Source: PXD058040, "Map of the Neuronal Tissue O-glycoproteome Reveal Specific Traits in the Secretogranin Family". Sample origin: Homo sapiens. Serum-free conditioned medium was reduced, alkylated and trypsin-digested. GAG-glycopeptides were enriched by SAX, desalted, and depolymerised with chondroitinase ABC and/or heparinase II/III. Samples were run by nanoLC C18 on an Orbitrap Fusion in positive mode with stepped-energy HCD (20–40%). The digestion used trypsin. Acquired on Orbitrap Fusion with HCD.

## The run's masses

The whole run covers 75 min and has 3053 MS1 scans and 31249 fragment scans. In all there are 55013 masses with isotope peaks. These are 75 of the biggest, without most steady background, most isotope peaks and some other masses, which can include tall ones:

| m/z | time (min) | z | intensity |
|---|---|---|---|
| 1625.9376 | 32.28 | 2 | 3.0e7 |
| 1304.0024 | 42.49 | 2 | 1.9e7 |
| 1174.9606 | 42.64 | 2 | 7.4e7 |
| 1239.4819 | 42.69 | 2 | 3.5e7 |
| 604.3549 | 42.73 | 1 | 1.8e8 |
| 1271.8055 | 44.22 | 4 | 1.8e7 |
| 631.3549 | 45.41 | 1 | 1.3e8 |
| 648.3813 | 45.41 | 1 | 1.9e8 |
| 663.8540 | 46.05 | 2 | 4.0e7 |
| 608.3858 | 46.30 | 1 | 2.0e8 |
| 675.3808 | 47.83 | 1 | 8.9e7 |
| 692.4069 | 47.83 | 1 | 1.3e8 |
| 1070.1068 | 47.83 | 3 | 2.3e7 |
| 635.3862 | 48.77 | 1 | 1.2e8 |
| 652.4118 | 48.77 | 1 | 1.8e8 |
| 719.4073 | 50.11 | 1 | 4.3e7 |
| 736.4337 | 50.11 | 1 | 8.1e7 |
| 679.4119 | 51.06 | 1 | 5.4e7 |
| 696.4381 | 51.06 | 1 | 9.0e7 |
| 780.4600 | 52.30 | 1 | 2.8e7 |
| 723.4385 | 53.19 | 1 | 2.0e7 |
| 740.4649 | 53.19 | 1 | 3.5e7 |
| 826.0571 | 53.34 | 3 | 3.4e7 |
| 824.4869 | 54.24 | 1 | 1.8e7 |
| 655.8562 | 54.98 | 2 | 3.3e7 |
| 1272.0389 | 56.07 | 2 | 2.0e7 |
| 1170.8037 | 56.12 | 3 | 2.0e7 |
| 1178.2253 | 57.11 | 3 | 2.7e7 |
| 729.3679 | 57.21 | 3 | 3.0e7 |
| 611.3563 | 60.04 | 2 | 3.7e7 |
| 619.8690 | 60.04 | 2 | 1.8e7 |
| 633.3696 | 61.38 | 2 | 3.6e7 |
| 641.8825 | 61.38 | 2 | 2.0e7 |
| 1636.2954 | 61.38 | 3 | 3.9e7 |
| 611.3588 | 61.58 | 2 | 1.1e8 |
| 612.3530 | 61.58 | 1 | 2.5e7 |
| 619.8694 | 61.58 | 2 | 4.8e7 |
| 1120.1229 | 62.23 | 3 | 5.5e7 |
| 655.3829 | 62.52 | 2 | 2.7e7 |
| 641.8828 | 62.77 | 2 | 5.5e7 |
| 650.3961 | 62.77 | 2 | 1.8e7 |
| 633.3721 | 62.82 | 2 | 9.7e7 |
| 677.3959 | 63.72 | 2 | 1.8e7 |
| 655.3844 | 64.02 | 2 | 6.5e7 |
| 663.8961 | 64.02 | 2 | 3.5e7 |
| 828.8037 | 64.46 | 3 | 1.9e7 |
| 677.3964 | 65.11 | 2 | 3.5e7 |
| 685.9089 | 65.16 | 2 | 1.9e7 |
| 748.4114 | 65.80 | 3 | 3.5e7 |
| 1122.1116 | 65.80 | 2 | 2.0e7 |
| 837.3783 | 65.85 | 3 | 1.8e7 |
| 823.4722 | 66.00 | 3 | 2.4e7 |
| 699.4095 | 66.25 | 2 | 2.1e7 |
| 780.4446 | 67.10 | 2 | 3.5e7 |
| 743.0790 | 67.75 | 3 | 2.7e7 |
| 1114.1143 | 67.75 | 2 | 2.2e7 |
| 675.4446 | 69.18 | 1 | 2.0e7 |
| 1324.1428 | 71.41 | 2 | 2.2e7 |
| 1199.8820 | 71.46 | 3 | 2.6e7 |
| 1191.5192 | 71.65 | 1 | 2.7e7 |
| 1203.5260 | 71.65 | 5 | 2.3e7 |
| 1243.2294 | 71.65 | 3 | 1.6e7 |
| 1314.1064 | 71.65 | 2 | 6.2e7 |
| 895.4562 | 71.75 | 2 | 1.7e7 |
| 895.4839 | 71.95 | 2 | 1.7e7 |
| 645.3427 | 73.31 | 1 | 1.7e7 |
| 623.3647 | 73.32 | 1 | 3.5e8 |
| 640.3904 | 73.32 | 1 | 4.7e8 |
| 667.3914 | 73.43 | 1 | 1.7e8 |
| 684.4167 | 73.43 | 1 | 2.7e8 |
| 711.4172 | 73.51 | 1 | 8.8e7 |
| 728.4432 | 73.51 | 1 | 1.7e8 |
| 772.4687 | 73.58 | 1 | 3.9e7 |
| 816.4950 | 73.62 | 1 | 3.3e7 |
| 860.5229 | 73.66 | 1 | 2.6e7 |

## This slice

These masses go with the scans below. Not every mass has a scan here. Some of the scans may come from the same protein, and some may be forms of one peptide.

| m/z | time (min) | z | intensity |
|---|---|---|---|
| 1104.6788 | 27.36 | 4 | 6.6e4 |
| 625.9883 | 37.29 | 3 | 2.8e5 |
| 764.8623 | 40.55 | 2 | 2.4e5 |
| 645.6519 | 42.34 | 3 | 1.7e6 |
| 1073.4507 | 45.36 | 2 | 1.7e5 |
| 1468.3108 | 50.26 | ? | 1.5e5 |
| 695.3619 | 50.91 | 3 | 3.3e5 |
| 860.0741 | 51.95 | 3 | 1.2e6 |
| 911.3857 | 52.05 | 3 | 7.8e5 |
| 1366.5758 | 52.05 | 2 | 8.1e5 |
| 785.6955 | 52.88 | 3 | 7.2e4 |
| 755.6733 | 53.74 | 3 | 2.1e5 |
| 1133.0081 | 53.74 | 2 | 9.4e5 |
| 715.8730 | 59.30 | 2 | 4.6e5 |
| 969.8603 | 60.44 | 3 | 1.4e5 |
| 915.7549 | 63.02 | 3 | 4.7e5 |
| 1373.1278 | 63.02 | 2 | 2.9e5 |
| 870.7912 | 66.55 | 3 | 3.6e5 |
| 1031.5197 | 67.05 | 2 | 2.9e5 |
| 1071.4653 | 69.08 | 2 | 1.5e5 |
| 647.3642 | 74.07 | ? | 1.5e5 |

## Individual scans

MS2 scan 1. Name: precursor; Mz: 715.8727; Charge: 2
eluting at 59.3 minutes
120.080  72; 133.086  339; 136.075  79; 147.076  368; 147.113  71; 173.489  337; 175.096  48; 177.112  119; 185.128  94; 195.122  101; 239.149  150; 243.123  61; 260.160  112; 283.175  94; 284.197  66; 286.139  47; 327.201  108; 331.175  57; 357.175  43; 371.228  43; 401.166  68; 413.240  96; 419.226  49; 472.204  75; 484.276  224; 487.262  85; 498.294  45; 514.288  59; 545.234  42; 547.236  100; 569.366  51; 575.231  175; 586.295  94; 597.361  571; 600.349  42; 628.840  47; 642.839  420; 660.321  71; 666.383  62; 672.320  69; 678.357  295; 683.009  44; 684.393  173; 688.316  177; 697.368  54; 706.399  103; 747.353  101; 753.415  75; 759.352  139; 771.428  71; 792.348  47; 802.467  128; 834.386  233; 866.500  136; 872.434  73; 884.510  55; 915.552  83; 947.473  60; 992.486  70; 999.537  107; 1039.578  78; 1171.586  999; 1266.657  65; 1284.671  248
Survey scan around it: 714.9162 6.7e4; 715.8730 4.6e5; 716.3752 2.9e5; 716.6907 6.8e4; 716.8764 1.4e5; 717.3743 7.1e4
Explained peaks:
147.076 y2
260.160 y3
547.236 y6
660.321 y7
747.353 y8
834.386 y9
947.473 y10
185.128 b2
284.197 b3
413.240 b4
484.276 b5
597.361 b6
684.393 b7
771.428 b8
884.510 b9
999.537 b10
1171.586 b12
1284.671 b13
357.175 y4-18
666.383 b7-18
753.415 b8-18
866.500 b9-18
1266.657 b13-18
569.366 a6
286.139 internal LDG
401.166 internal LDGD
Matches:
#1 LAVEALSSLDGDLAG (firm)
Protein: Creatine kinase B-type (CKB, P12277)

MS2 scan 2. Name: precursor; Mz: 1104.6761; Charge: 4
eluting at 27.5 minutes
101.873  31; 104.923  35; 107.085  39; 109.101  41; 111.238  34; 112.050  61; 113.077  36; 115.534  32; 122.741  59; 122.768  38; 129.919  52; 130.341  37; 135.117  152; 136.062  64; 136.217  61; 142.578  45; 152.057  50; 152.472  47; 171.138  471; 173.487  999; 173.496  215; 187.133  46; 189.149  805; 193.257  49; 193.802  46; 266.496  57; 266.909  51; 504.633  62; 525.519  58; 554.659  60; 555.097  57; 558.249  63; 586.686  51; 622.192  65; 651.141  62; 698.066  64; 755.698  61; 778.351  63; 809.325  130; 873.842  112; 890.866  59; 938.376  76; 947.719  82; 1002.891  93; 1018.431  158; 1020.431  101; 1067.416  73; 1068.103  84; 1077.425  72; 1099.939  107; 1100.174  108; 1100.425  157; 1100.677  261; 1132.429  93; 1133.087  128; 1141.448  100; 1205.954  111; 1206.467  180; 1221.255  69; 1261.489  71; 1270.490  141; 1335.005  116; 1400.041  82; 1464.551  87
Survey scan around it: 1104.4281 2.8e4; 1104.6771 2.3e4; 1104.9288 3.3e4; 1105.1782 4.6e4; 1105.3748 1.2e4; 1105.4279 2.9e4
Explained peaks:
1141.448 y18^2
1205.954 y19^2
1270.490 y20^2
1335.005 y21^2
1133.087 y27^3
1018.431 b10
558.249 b11^2
809.325 b15^2
873.842 b16^2
938.376 b17^2
1002.891 b18^2
1067.416 b19^2
1400.041 b24^2
1464.551 b25^2
1132.429 y18-18^2
1261.489 y20-18^2
1099.939 p-18^4
1100.174 p-17^4
1100.425 p-17^4 13C
1100.677 p-17^4 13C2
Matches:
#1 SAAGSEKEEEPEDEEEEEEEEEYDEEEEEEDDDRPPK via the M+1 peak (good)
Protein: Transcription elongation factor SPT5 (SUPT5H, O00267)

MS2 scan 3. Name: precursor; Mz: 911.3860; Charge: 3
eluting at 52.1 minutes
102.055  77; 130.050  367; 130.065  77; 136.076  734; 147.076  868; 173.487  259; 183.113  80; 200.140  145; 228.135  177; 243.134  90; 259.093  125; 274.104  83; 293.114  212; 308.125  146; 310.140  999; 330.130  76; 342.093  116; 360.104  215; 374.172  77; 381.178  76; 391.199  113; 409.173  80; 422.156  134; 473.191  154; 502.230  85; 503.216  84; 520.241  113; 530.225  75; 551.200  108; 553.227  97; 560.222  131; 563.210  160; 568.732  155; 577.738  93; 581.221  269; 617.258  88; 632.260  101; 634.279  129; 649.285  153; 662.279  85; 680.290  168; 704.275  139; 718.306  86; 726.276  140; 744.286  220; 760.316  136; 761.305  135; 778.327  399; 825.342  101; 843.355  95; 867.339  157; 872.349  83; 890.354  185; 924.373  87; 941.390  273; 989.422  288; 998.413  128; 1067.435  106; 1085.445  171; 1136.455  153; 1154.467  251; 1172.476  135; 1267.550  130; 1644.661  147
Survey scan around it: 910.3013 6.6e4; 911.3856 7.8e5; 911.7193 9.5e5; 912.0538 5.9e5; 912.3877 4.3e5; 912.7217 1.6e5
Explained peaks:
147.076 y1
310.140 y2
530.225 y4
617.258 y5
718.306 y6
890.354 y8
989.422 y9
228.135 b2
391.199 b3
520.241 b4
649.285 b5
778.327 b6
941.390 b7
998.413 b8
1085.445 b9
1172.476 b10
1644.661 b14
130.050 y1-17
293.114 y2-17
872.349 y8-18
374.172 b3-17
502.230 b4-18
503.216 b4-17
632.260 b5-17
760.316 b6-18
761.305 b6-17
924.373 b7-17
1067.435 b9-18
1154.467 b10-18
1267.550 b11-18
200.140 a2
243.134 internal LE
259.093 internal EE
274.104 internal GDT
308.125 internal YGS
330.130 internal DDV
342.093 internal EDD-18
360.104 internal EDD
409.173 internal TSGY
422.156 internal YEE
473.191 internal LEDD
551.200 internal YEEE
102.055 imm(E)
136.076 imm(Y)
Matches:
#1 QVYEEEYGSSLEDDVVGDTSGYYQ (firm)
Protein: Annexin A5 (ANXA5, P08758)

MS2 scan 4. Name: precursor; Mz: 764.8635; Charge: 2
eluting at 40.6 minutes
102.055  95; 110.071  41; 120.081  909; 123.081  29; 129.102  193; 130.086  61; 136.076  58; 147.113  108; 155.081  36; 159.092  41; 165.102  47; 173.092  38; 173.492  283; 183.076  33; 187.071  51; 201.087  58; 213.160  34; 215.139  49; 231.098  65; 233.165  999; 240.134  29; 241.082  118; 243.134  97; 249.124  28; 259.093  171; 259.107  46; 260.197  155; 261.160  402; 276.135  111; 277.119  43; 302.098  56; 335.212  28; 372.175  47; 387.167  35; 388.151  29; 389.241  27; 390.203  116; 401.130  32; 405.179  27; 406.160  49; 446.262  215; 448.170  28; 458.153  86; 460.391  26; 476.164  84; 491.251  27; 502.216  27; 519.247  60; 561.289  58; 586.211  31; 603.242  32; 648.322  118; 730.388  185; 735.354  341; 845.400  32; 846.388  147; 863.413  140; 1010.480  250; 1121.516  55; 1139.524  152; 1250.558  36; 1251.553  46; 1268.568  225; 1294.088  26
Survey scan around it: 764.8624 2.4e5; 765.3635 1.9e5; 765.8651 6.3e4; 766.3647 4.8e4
Explained peaks:
147.113 y1
260.197 y2
389.241 y3
446.262 y4
561.289 y5
648.322 y6
735.354 y7
863.413 y8
1010.480 y9
1139.524 y10
1268.568 y11
261.160 b2
390.203 b3
519.247 b4
129.102 y1-18
130.086 y1-17
845.400 y8-18
846.388 y8-17
1121.516 y10-18
1250.558 y11-18
233.165 a2
491.251 a4
187.071 internal GE
215.139 internal LE-28
231.098 internal EE-28
241.082 internal EE-18
243.134 internal LE
249.124 internal EF-28
259.093 internal EE
259.107 internal EF-18
276.135 internal FQ
277.119 internal EF
302.098 internal DGE
372.175 internal LEE
387.167 internal EFQ-18
388.151 internal EEF-18
405.179 internal EFQ
406.160 internal EEF
102.055 imm(E)
120.081 imm(F)
1251.553 y11-18 13C
Matches:
#1 FLEEFQSSDGEIK (firm)
Protein: DNA replication licensing factor MCM6 (MCM6, Q14566)

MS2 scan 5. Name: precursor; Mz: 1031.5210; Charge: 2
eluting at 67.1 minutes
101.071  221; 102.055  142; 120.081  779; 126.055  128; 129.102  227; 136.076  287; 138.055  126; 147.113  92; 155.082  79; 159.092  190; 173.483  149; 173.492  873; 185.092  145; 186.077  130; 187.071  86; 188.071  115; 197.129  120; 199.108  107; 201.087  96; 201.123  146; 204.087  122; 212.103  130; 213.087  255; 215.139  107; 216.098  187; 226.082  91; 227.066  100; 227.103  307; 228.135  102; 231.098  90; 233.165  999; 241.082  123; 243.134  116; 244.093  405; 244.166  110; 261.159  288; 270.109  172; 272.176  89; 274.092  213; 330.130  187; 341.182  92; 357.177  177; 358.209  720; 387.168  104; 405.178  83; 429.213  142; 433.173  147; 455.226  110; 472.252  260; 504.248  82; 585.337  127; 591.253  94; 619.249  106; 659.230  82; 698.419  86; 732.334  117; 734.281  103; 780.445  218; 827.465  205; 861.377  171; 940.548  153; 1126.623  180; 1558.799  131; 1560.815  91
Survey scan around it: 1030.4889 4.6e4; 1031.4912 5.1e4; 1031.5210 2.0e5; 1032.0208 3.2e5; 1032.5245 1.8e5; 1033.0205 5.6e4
Explained peaks:
147.113 y1
358.209 y3
472.252 y4
585.337 y5
698.419 y6
827.465 y7
940.548 y8
1126.623 y9
1558.799 y13
261.159 b2
504.248 b4
129.102 y1-18
341.182 y3-17
455.226 y4-17
233.165 a2
270.109 internal PDG
357.177 internal IQD
429.213 internal WIE
433.173 internal PDGY
619.249 internal PDGYW
732.334 internal PDGYWI
101.071 imm(Q)
102.055 imm(E)
120.081 imm(F)
136.076 imm(Y)
159.092 imm(W)
Matches:
#1 FIQDPDGYWIEILNPNK (firm)
Protein: Lactoylglutathione lyase (GLO1, Q04760)

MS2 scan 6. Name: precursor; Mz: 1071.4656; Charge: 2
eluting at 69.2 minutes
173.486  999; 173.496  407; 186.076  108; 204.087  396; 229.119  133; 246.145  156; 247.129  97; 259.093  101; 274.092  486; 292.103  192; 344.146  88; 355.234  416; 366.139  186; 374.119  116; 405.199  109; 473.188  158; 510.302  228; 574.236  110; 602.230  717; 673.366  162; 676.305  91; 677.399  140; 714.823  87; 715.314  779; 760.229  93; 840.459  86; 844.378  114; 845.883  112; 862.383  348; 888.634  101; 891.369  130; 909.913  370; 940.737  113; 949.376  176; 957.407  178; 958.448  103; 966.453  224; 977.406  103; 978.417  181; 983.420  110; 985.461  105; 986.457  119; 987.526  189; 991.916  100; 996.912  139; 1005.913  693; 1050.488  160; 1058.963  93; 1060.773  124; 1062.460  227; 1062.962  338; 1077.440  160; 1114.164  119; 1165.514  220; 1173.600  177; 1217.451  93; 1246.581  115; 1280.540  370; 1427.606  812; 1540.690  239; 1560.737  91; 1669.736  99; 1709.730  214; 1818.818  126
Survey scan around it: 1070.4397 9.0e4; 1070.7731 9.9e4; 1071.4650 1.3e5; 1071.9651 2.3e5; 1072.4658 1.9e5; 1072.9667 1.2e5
Explained peaks:
510.302 y4
673.366 y5
1050.488 y8
1165.514 y9
1280.540 y10
1427.606 y11
1540.690 y12
1669.736 y13
957.407 y15^2
229.119 b2
344.146 b3
473.188 b4
602.230 b5
715.314 b6
862.383 b7
977.406 b8
949.376 b15^2
1005.913 b16^2
355.234 y3-18
844.378 b7-18
996.912 b16-18^2
574.236 a5
1062.460 p-18^2
259.093 internal EE
374.119 internal DEE
1062.962 p-18^2 13C
Matches:
#1 DLDEEIFDDDDFYHQLL (firm)
Protein: Protein AATF (AATF, Q9NY61)

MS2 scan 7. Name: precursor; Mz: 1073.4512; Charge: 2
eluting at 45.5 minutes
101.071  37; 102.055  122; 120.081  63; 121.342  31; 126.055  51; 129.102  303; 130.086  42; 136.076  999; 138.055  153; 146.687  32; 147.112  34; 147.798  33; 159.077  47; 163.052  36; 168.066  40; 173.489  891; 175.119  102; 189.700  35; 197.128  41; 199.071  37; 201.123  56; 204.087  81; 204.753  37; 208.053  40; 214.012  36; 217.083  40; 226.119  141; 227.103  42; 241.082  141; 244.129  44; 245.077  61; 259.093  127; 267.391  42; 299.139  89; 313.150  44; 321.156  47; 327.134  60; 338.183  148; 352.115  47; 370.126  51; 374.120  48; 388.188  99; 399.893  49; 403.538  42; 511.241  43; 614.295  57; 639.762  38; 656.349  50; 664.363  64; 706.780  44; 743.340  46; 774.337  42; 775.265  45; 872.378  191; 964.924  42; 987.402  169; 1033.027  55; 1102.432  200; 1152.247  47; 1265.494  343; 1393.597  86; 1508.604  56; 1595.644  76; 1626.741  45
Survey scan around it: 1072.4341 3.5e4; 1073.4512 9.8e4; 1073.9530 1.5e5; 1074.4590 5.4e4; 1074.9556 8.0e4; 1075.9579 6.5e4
Explained peaks:
175.119 y1
338.183 y2
614.295 y4
743.340 y5
872.378 y6
987.402 y7
1102.432 y8
1265.494 y9
1393.597 y10
1508.604 y11
1595.644 y12
388.188 b3
321.156 y2-17
197.128 a2
217.083 internal DE-28
241.082 internal EE-18
244.129 internal DK
245.077 internal DE
259.093 internal EE
299.139 internal YY-28
327.134 internal YY
374.120 internal DEE
101.071 imm(Q)
102.055 imm(E)
120.081 imm(F)
136.076 imm(Y)
Matches:
#1 [Gln->pyro-Glu]-QIYYSDKYDDEEFEYR (firm)
Protein: Cyclin-dependent kinases regulatory subunit 1 (CKS1B, P61024)

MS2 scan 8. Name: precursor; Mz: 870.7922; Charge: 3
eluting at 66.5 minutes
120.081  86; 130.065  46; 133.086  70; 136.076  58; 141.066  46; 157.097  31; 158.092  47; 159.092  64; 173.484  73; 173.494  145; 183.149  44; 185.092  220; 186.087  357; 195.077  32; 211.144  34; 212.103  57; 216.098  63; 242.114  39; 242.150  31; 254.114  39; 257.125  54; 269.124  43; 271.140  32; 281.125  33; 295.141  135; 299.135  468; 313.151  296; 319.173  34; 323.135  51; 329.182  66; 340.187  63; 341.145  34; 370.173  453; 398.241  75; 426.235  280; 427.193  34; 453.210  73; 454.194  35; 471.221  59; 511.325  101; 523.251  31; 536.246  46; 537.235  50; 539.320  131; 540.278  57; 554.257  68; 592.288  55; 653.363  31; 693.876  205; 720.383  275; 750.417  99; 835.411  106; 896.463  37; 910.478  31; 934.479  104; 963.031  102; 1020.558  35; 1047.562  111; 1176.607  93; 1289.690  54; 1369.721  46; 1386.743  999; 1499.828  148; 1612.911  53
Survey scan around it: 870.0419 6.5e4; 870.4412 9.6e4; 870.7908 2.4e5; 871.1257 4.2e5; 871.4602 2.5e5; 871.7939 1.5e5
Explained peaks:
319.173 y3
592.288 y5
720.383 y6
835.411 y7
934.479 y8
1047.562 y9
1176.607 y10
1289.690 y11
1386.743 y12
693.876 y12^2
1499.828 y13
750.417 y13^2
1612.911 y14
963.031 y17^2
185.092 b2
299.135 b3
370.173 b4
471.221 b5
158.092 y1-17
1369.721 y12-17
281.125 b3-18
453.210 b5-18
454.194 b5-17
554.257 b6-18
157.097 a2
271.140 a3
183.149 internal LP-28
186.087 internal AN
211.144 internal LP
212.103 internal NP
216.098 internal TN
242.150 internal QL
257.125 internal ANA
295.141 internal TNP-18
313.151 internal TNP
329.182 internal SQL
340.187 internal PLE
426.235 internal PSQL
427.193 internal NPSQ
539.320 internal PSQLL
Matches:
#1 [Acetyl]-AANATTNPSQLLPLELVDKC[Carbamidomethyl]IGSR (firm)
Protein: U6 snRNA-associated Sm-like protein LSm5 (LSM5, Q9Y4Y9)

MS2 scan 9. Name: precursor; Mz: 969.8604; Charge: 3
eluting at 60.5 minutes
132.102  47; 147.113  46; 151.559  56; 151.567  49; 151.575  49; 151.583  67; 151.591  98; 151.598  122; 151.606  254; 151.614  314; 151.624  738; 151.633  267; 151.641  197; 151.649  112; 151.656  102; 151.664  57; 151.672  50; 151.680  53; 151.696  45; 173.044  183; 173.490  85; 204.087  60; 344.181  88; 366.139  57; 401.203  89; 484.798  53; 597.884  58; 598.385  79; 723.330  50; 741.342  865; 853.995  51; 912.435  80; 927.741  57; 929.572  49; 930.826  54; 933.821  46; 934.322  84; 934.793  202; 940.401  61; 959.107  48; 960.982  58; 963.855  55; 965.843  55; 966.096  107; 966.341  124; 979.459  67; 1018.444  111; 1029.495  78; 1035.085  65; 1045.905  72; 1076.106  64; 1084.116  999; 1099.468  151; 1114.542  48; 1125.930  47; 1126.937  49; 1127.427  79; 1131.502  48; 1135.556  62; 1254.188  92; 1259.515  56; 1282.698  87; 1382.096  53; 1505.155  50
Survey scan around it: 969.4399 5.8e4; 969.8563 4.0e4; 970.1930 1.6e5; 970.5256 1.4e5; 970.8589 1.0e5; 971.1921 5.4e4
Explained peaks:
344.181 y3
401.203 y4
741.342 y8
484.798 b8^2
597.884 b10^2
853.995 b15^2
1084.116 b19^2
1254.188 b23^2
1282.698 b24^2
723.330 y8-18
963.855 p-18^3
598.385 b10^2 13C
Matches:
#1 RITKLDQILLNGNNITM[Oxidation]LVPGGEGPEV (tentative)
Protein: U6 snRNA-associated Sm-like protein LSm5 (LSM5, Q9Y4Y9), if the peptide is right

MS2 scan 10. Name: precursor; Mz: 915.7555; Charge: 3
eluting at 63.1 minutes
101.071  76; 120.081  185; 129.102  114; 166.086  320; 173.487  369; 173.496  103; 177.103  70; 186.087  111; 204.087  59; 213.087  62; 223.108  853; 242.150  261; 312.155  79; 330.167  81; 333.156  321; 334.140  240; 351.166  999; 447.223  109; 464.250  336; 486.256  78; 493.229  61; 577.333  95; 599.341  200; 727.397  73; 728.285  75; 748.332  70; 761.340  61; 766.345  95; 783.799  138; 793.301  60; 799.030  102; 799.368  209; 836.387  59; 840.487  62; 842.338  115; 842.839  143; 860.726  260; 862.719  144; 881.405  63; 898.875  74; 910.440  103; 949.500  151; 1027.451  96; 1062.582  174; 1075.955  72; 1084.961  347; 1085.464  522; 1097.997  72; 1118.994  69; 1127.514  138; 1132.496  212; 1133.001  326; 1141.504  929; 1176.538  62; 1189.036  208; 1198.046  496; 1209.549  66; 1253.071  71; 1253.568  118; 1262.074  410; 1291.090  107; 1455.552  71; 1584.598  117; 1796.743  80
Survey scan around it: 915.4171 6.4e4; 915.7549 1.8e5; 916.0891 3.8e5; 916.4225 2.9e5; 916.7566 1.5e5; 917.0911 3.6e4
Explained peaks:
166.086 y1
223.108 y2
351.166 y3
464.250 y4
577.333 y5
949.500 y8
1062.582 y9
330.167 b3
493.229 b4
766.345 b6
1455.552 b12
1584.598 b13
1796.743 b15
1027.451 b17^2
1084.961 b18^2
1141.504 b19^2
1198.046 b20^2
1262.074 b21^2
333.156 y3-18
334.140 y3-17
447.223 y4-17
213.087 b2-18
312.155 b3-18
748.332 b6-18
1075.955 b18-18^2
1132.496 b19-18^2
1133.001 b19-17^2
1189.036 b20-18^2
1253.071 b21-18^2
1253.568 b21-17^2
186.087 internal QG
242.150 internal IQ
486.256 internal LKED
101.071 imm(Q)
120.081 imm(F)
1085.464 b18^2 13C
Matches:
#1 ETVYC[Carbamidomethyl]LNDDDETEVLKEDIIQGF (firm)
Protein: X-ray repair cross-complementing protein 5 (XRCC5, P13010)

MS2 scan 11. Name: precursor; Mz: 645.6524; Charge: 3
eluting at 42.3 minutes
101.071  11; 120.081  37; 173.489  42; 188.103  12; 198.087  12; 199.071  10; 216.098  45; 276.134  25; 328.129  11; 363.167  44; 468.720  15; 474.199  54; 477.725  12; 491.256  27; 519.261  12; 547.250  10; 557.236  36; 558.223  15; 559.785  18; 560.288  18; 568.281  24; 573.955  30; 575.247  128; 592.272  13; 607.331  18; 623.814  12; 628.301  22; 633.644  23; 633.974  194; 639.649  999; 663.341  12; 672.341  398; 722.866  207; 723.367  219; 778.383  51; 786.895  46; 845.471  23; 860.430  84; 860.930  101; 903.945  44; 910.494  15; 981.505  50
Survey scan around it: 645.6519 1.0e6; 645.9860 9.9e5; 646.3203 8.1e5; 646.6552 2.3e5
Explained peaks:
981.505 y8
491.256 y8^2
559.785 y9^2
623.814 y10^2
672.341 y11^2
722.866 y12^2
786.895 y13^2
860.430 y14^2
573.955 y14^3
903.945 y15^2
216.098 b2
363.167 b3
592.272 b5
477.725 b8^2
519.261 y4-18
663.341 y11-18^2
778.383 y13-17^2
198.087 b2-18
199.071 b2-17
474.199 b4-17
575.247 b5-17
468.720 b8-18^2
101.071 a1
188.103 a2
639.649 p-18^3
276.134 internal FQ
120.081 imm(F)
560.288 y9^2 13C
723.367 y12^2 13C
860.930 y14^2 13C
Matches:
#1 QSFQTPQHPSFLFQDK (firm)
Protein: Galectin-3-binding protein (LGALS3BP, Q08380)

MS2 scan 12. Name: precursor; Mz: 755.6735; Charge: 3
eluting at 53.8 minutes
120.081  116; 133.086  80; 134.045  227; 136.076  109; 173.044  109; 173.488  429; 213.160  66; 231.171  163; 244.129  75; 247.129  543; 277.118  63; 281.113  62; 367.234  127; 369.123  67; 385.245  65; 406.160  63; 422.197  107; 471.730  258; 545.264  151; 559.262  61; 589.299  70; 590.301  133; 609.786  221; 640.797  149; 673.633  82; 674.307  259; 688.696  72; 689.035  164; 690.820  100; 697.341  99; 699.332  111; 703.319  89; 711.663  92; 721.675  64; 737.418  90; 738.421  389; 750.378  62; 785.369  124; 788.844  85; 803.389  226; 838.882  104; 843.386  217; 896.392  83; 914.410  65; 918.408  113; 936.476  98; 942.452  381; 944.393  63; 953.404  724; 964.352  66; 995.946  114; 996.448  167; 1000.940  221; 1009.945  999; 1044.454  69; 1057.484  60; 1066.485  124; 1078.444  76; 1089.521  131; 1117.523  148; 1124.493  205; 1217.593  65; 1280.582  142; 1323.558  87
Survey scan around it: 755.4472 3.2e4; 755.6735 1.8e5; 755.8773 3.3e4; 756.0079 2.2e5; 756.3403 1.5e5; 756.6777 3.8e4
Explained peaks:
134.045 y1
247.129 y2
918.408 y9
1323.558 y12
244.129 b2
843.386 b9
422.197 b9^2
942.452 b10
471.730 b10^2
1089.521 b11
545.264 b11^2
609.786 b12^2
674.307 b13^2
788.844 b16^2
953.404 b19^2
1009.945 b20^2
1066.485 b21^2
944.393 b19-18^2
1000.940 b20-18^2
1057.484 b21-18^2
277.118 internal FE
406.160 internal FEE
120.081 imm(F)
Matches:
#1 DKPSGDTAAVFEEGGDVDDLLD (good)
Protein: X-ray repair cross-complementing protein 5 (XRCC5, P13010)

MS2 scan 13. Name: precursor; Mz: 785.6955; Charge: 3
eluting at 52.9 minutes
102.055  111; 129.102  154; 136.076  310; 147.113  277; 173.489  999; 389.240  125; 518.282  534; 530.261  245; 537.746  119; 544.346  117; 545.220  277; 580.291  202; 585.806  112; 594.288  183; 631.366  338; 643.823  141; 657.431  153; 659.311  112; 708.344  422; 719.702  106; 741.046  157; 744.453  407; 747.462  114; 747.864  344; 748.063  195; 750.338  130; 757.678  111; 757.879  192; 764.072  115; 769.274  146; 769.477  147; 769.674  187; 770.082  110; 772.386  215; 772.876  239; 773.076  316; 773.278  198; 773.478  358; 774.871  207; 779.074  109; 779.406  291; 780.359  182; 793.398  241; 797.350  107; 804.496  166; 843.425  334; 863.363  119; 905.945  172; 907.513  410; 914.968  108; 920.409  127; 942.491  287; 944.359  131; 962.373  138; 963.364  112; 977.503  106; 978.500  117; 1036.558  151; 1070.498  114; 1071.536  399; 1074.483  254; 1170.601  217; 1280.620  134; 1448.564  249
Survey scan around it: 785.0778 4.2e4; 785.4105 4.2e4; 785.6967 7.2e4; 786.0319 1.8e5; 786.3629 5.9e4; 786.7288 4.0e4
Explained peaks:
147.113 y1
389.240 y3
518.282 y4
631.366 y5
744.453 y6
907.513 y7
1036.558 y8
1280.620 y10
545.220 b5
962.373 b9
1448.564 b13
129.102 y1-18
944.359 b9-18
102.055 imm(E)
136.076 imm(Y)
Matches:
#1 SNEDVNSSELDEEYLIELEK (firm)
Protein: Tetratricopeptide repeat protein 1 (TTC1, Q99614)

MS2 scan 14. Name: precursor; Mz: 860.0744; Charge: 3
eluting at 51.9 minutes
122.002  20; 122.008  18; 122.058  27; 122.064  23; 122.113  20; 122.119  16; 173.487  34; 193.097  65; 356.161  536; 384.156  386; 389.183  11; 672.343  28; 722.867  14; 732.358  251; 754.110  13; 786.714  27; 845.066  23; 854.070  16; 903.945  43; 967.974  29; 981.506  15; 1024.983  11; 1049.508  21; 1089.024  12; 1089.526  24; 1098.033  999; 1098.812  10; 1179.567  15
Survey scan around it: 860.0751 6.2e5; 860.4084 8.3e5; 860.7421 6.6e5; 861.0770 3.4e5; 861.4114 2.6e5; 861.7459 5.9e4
Explained peaks:
981.506 y8
672.343 y11^2
722.867 y12^2
903.945 y15^2
967.974 y16^2
1049.508 y17^2
1098.033 y18^2
732.358 y18^3
1179.567 y19^2
786.714 y19^3
384.156 b2
1089.024 y18-18^2
1089.526 y18-17^2
193.097 a1
356.161 a2
854.070 p-18^3
389.183 internal PYQ
Matches:
#1 [Carbamidomethyl]-YYPYQSFQTPQHPSFLFQDK (speculative)
Protein: Galectin-3-binding protein (LGALS3BP, Q08380), if the peptide is right

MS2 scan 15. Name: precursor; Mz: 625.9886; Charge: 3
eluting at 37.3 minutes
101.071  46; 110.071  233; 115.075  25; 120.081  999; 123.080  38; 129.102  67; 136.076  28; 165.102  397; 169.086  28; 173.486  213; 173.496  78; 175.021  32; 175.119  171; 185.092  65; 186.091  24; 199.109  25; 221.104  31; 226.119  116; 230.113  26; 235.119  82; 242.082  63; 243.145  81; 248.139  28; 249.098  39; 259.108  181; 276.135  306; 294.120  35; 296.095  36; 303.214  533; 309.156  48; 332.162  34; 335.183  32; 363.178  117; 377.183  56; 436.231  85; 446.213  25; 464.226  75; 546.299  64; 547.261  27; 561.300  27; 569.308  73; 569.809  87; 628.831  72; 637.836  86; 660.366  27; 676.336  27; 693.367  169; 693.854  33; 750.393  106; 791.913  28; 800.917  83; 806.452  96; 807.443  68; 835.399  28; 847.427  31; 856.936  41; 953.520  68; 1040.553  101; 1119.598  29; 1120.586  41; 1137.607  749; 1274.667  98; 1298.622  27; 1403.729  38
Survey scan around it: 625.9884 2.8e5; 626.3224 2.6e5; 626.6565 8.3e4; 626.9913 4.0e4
Explained peaks:
175.119 y1
303.214 y2
546.299 y4
693.367 y5
806.452 y6
953.520 y7
1040.553 y8
1137.607 y9
569.308 y9^2
1274.667 y10
637.836 y10^2
750.393 y12^2
800.917 y13^2
276.135 b2
377.183 b3
676.336 y5-17
1119.598 y9-18
1120.586 y9-17
628.831 y10-18^2
791.913 y13-18^2
259.108 b2-17
248.139 a2
185.092 internal PS
199.109 internal TP
226.119 internal PQ
230.113 internal QT
235.119 internal HP
332.162 internal PSF
363.178 internal PQH
464.226 internal TPQH
547.261 internal PQHPS
101.071 imm(Q)
110.071 imm(H)
120.081 imm(F)
569.809 y9^2 13C
Matches:
#1 FQTPQHPSFLFQDKR (firm)
Protein: Galectin-3-binding protein (LGALS3BP, Q08380)

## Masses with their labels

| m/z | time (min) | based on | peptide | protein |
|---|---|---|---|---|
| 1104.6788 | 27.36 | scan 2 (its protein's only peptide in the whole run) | SAAGSEKEEEPEDEEEEEEEEEYDEEEEEEDDDRPPK via the M+1 peak | SUPT5H (rests on one peptide) |
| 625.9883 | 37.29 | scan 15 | FQTPQHPSFLFQDKR | LGALS3BP |
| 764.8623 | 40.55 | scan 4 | FLEEFQSSDGEIK | MCM6 |
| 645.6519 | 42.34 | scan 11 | QSFQTPQHPSFLFQDK | LGALS3BP |
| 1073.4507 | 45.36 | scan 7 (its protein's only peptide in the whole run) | [Gln->pyro-Glu]-QIYYSDKYDDEEFEYR | CKS1B (rests on one peptide) |
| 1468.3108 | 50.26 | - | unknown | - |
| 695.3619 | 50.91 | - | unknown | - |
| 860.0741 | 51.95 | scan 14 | [Carbamidomethyl]-YYPYQSFQTPQHPSFLFQDK (only a guess) | LGALS3BP, if the peptide is right |
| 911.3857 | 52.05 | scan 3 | QVYEEEYGSSLEDDVVGDTSGYYQ | ANXA5 |
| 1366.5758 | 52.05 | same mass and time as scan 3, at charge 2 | QVYEEEYGSSLEDDVVGDTSGYYQ | ANXA5 |
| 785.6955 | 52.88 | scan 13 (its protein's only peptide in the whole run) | SNEDVNSSELDEEYLIELEK | TTC1 (rests on one peptide) |
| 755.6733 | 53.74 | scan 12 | DKPSGDTAAVFEEGGDVDDLLD | XRCC5 |
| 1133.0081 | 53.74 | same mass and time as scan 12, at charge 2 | DKPSGDTAAVFEEGGDVDDLLD | XRCC5 |
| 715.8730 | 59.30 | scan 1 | LAVEALSSLDGDLAG | CKB |
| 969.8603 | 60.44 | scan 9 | RITKLDQILLNGNNITM[Oxidation]LVPGGEGPEV (uncertain) | LSM5, if the peptide is right |
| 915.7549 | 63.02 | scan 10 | ETVYC[Carbamidomethyl]LNDDDETEVLKEDIIQGF | XRCC5 |
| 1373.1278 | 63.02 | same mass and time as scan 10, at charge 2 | ETVYC[Carbamidomethyl]LNDDDETEVLKEDIIQGF | XRCC5 |
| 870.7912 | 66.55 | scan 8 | [Acetyl]-AANATTNPSQLLPLELVDKC[Carbamidomethyl]IGSR | LSM5 |
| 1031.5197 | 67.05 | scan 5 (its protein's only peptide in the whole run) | FIQDPDGYWIEILNPNK | GLO1 (rests on one peptide) |
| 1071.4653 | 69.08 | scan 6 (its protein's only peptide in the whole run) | DLDEEIFDDDDFYHQLL | AATF (rests on one peptide) |
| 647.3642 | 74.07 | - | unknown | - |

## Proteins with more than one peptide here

- Scans 10 and 12: 2 peptides of X-ray repair cross-complementing protein 5 (XRCC5, P13010). These scans cover residues 292-314 and 709-730 of its 732 residues.
- Scans 11 and 15: 2 peptides of Galectin-3-binding protein (LGALS3BP, Q08380). These scans cover residues 459-475 of its 585 residues. Scan 14 may belong here too.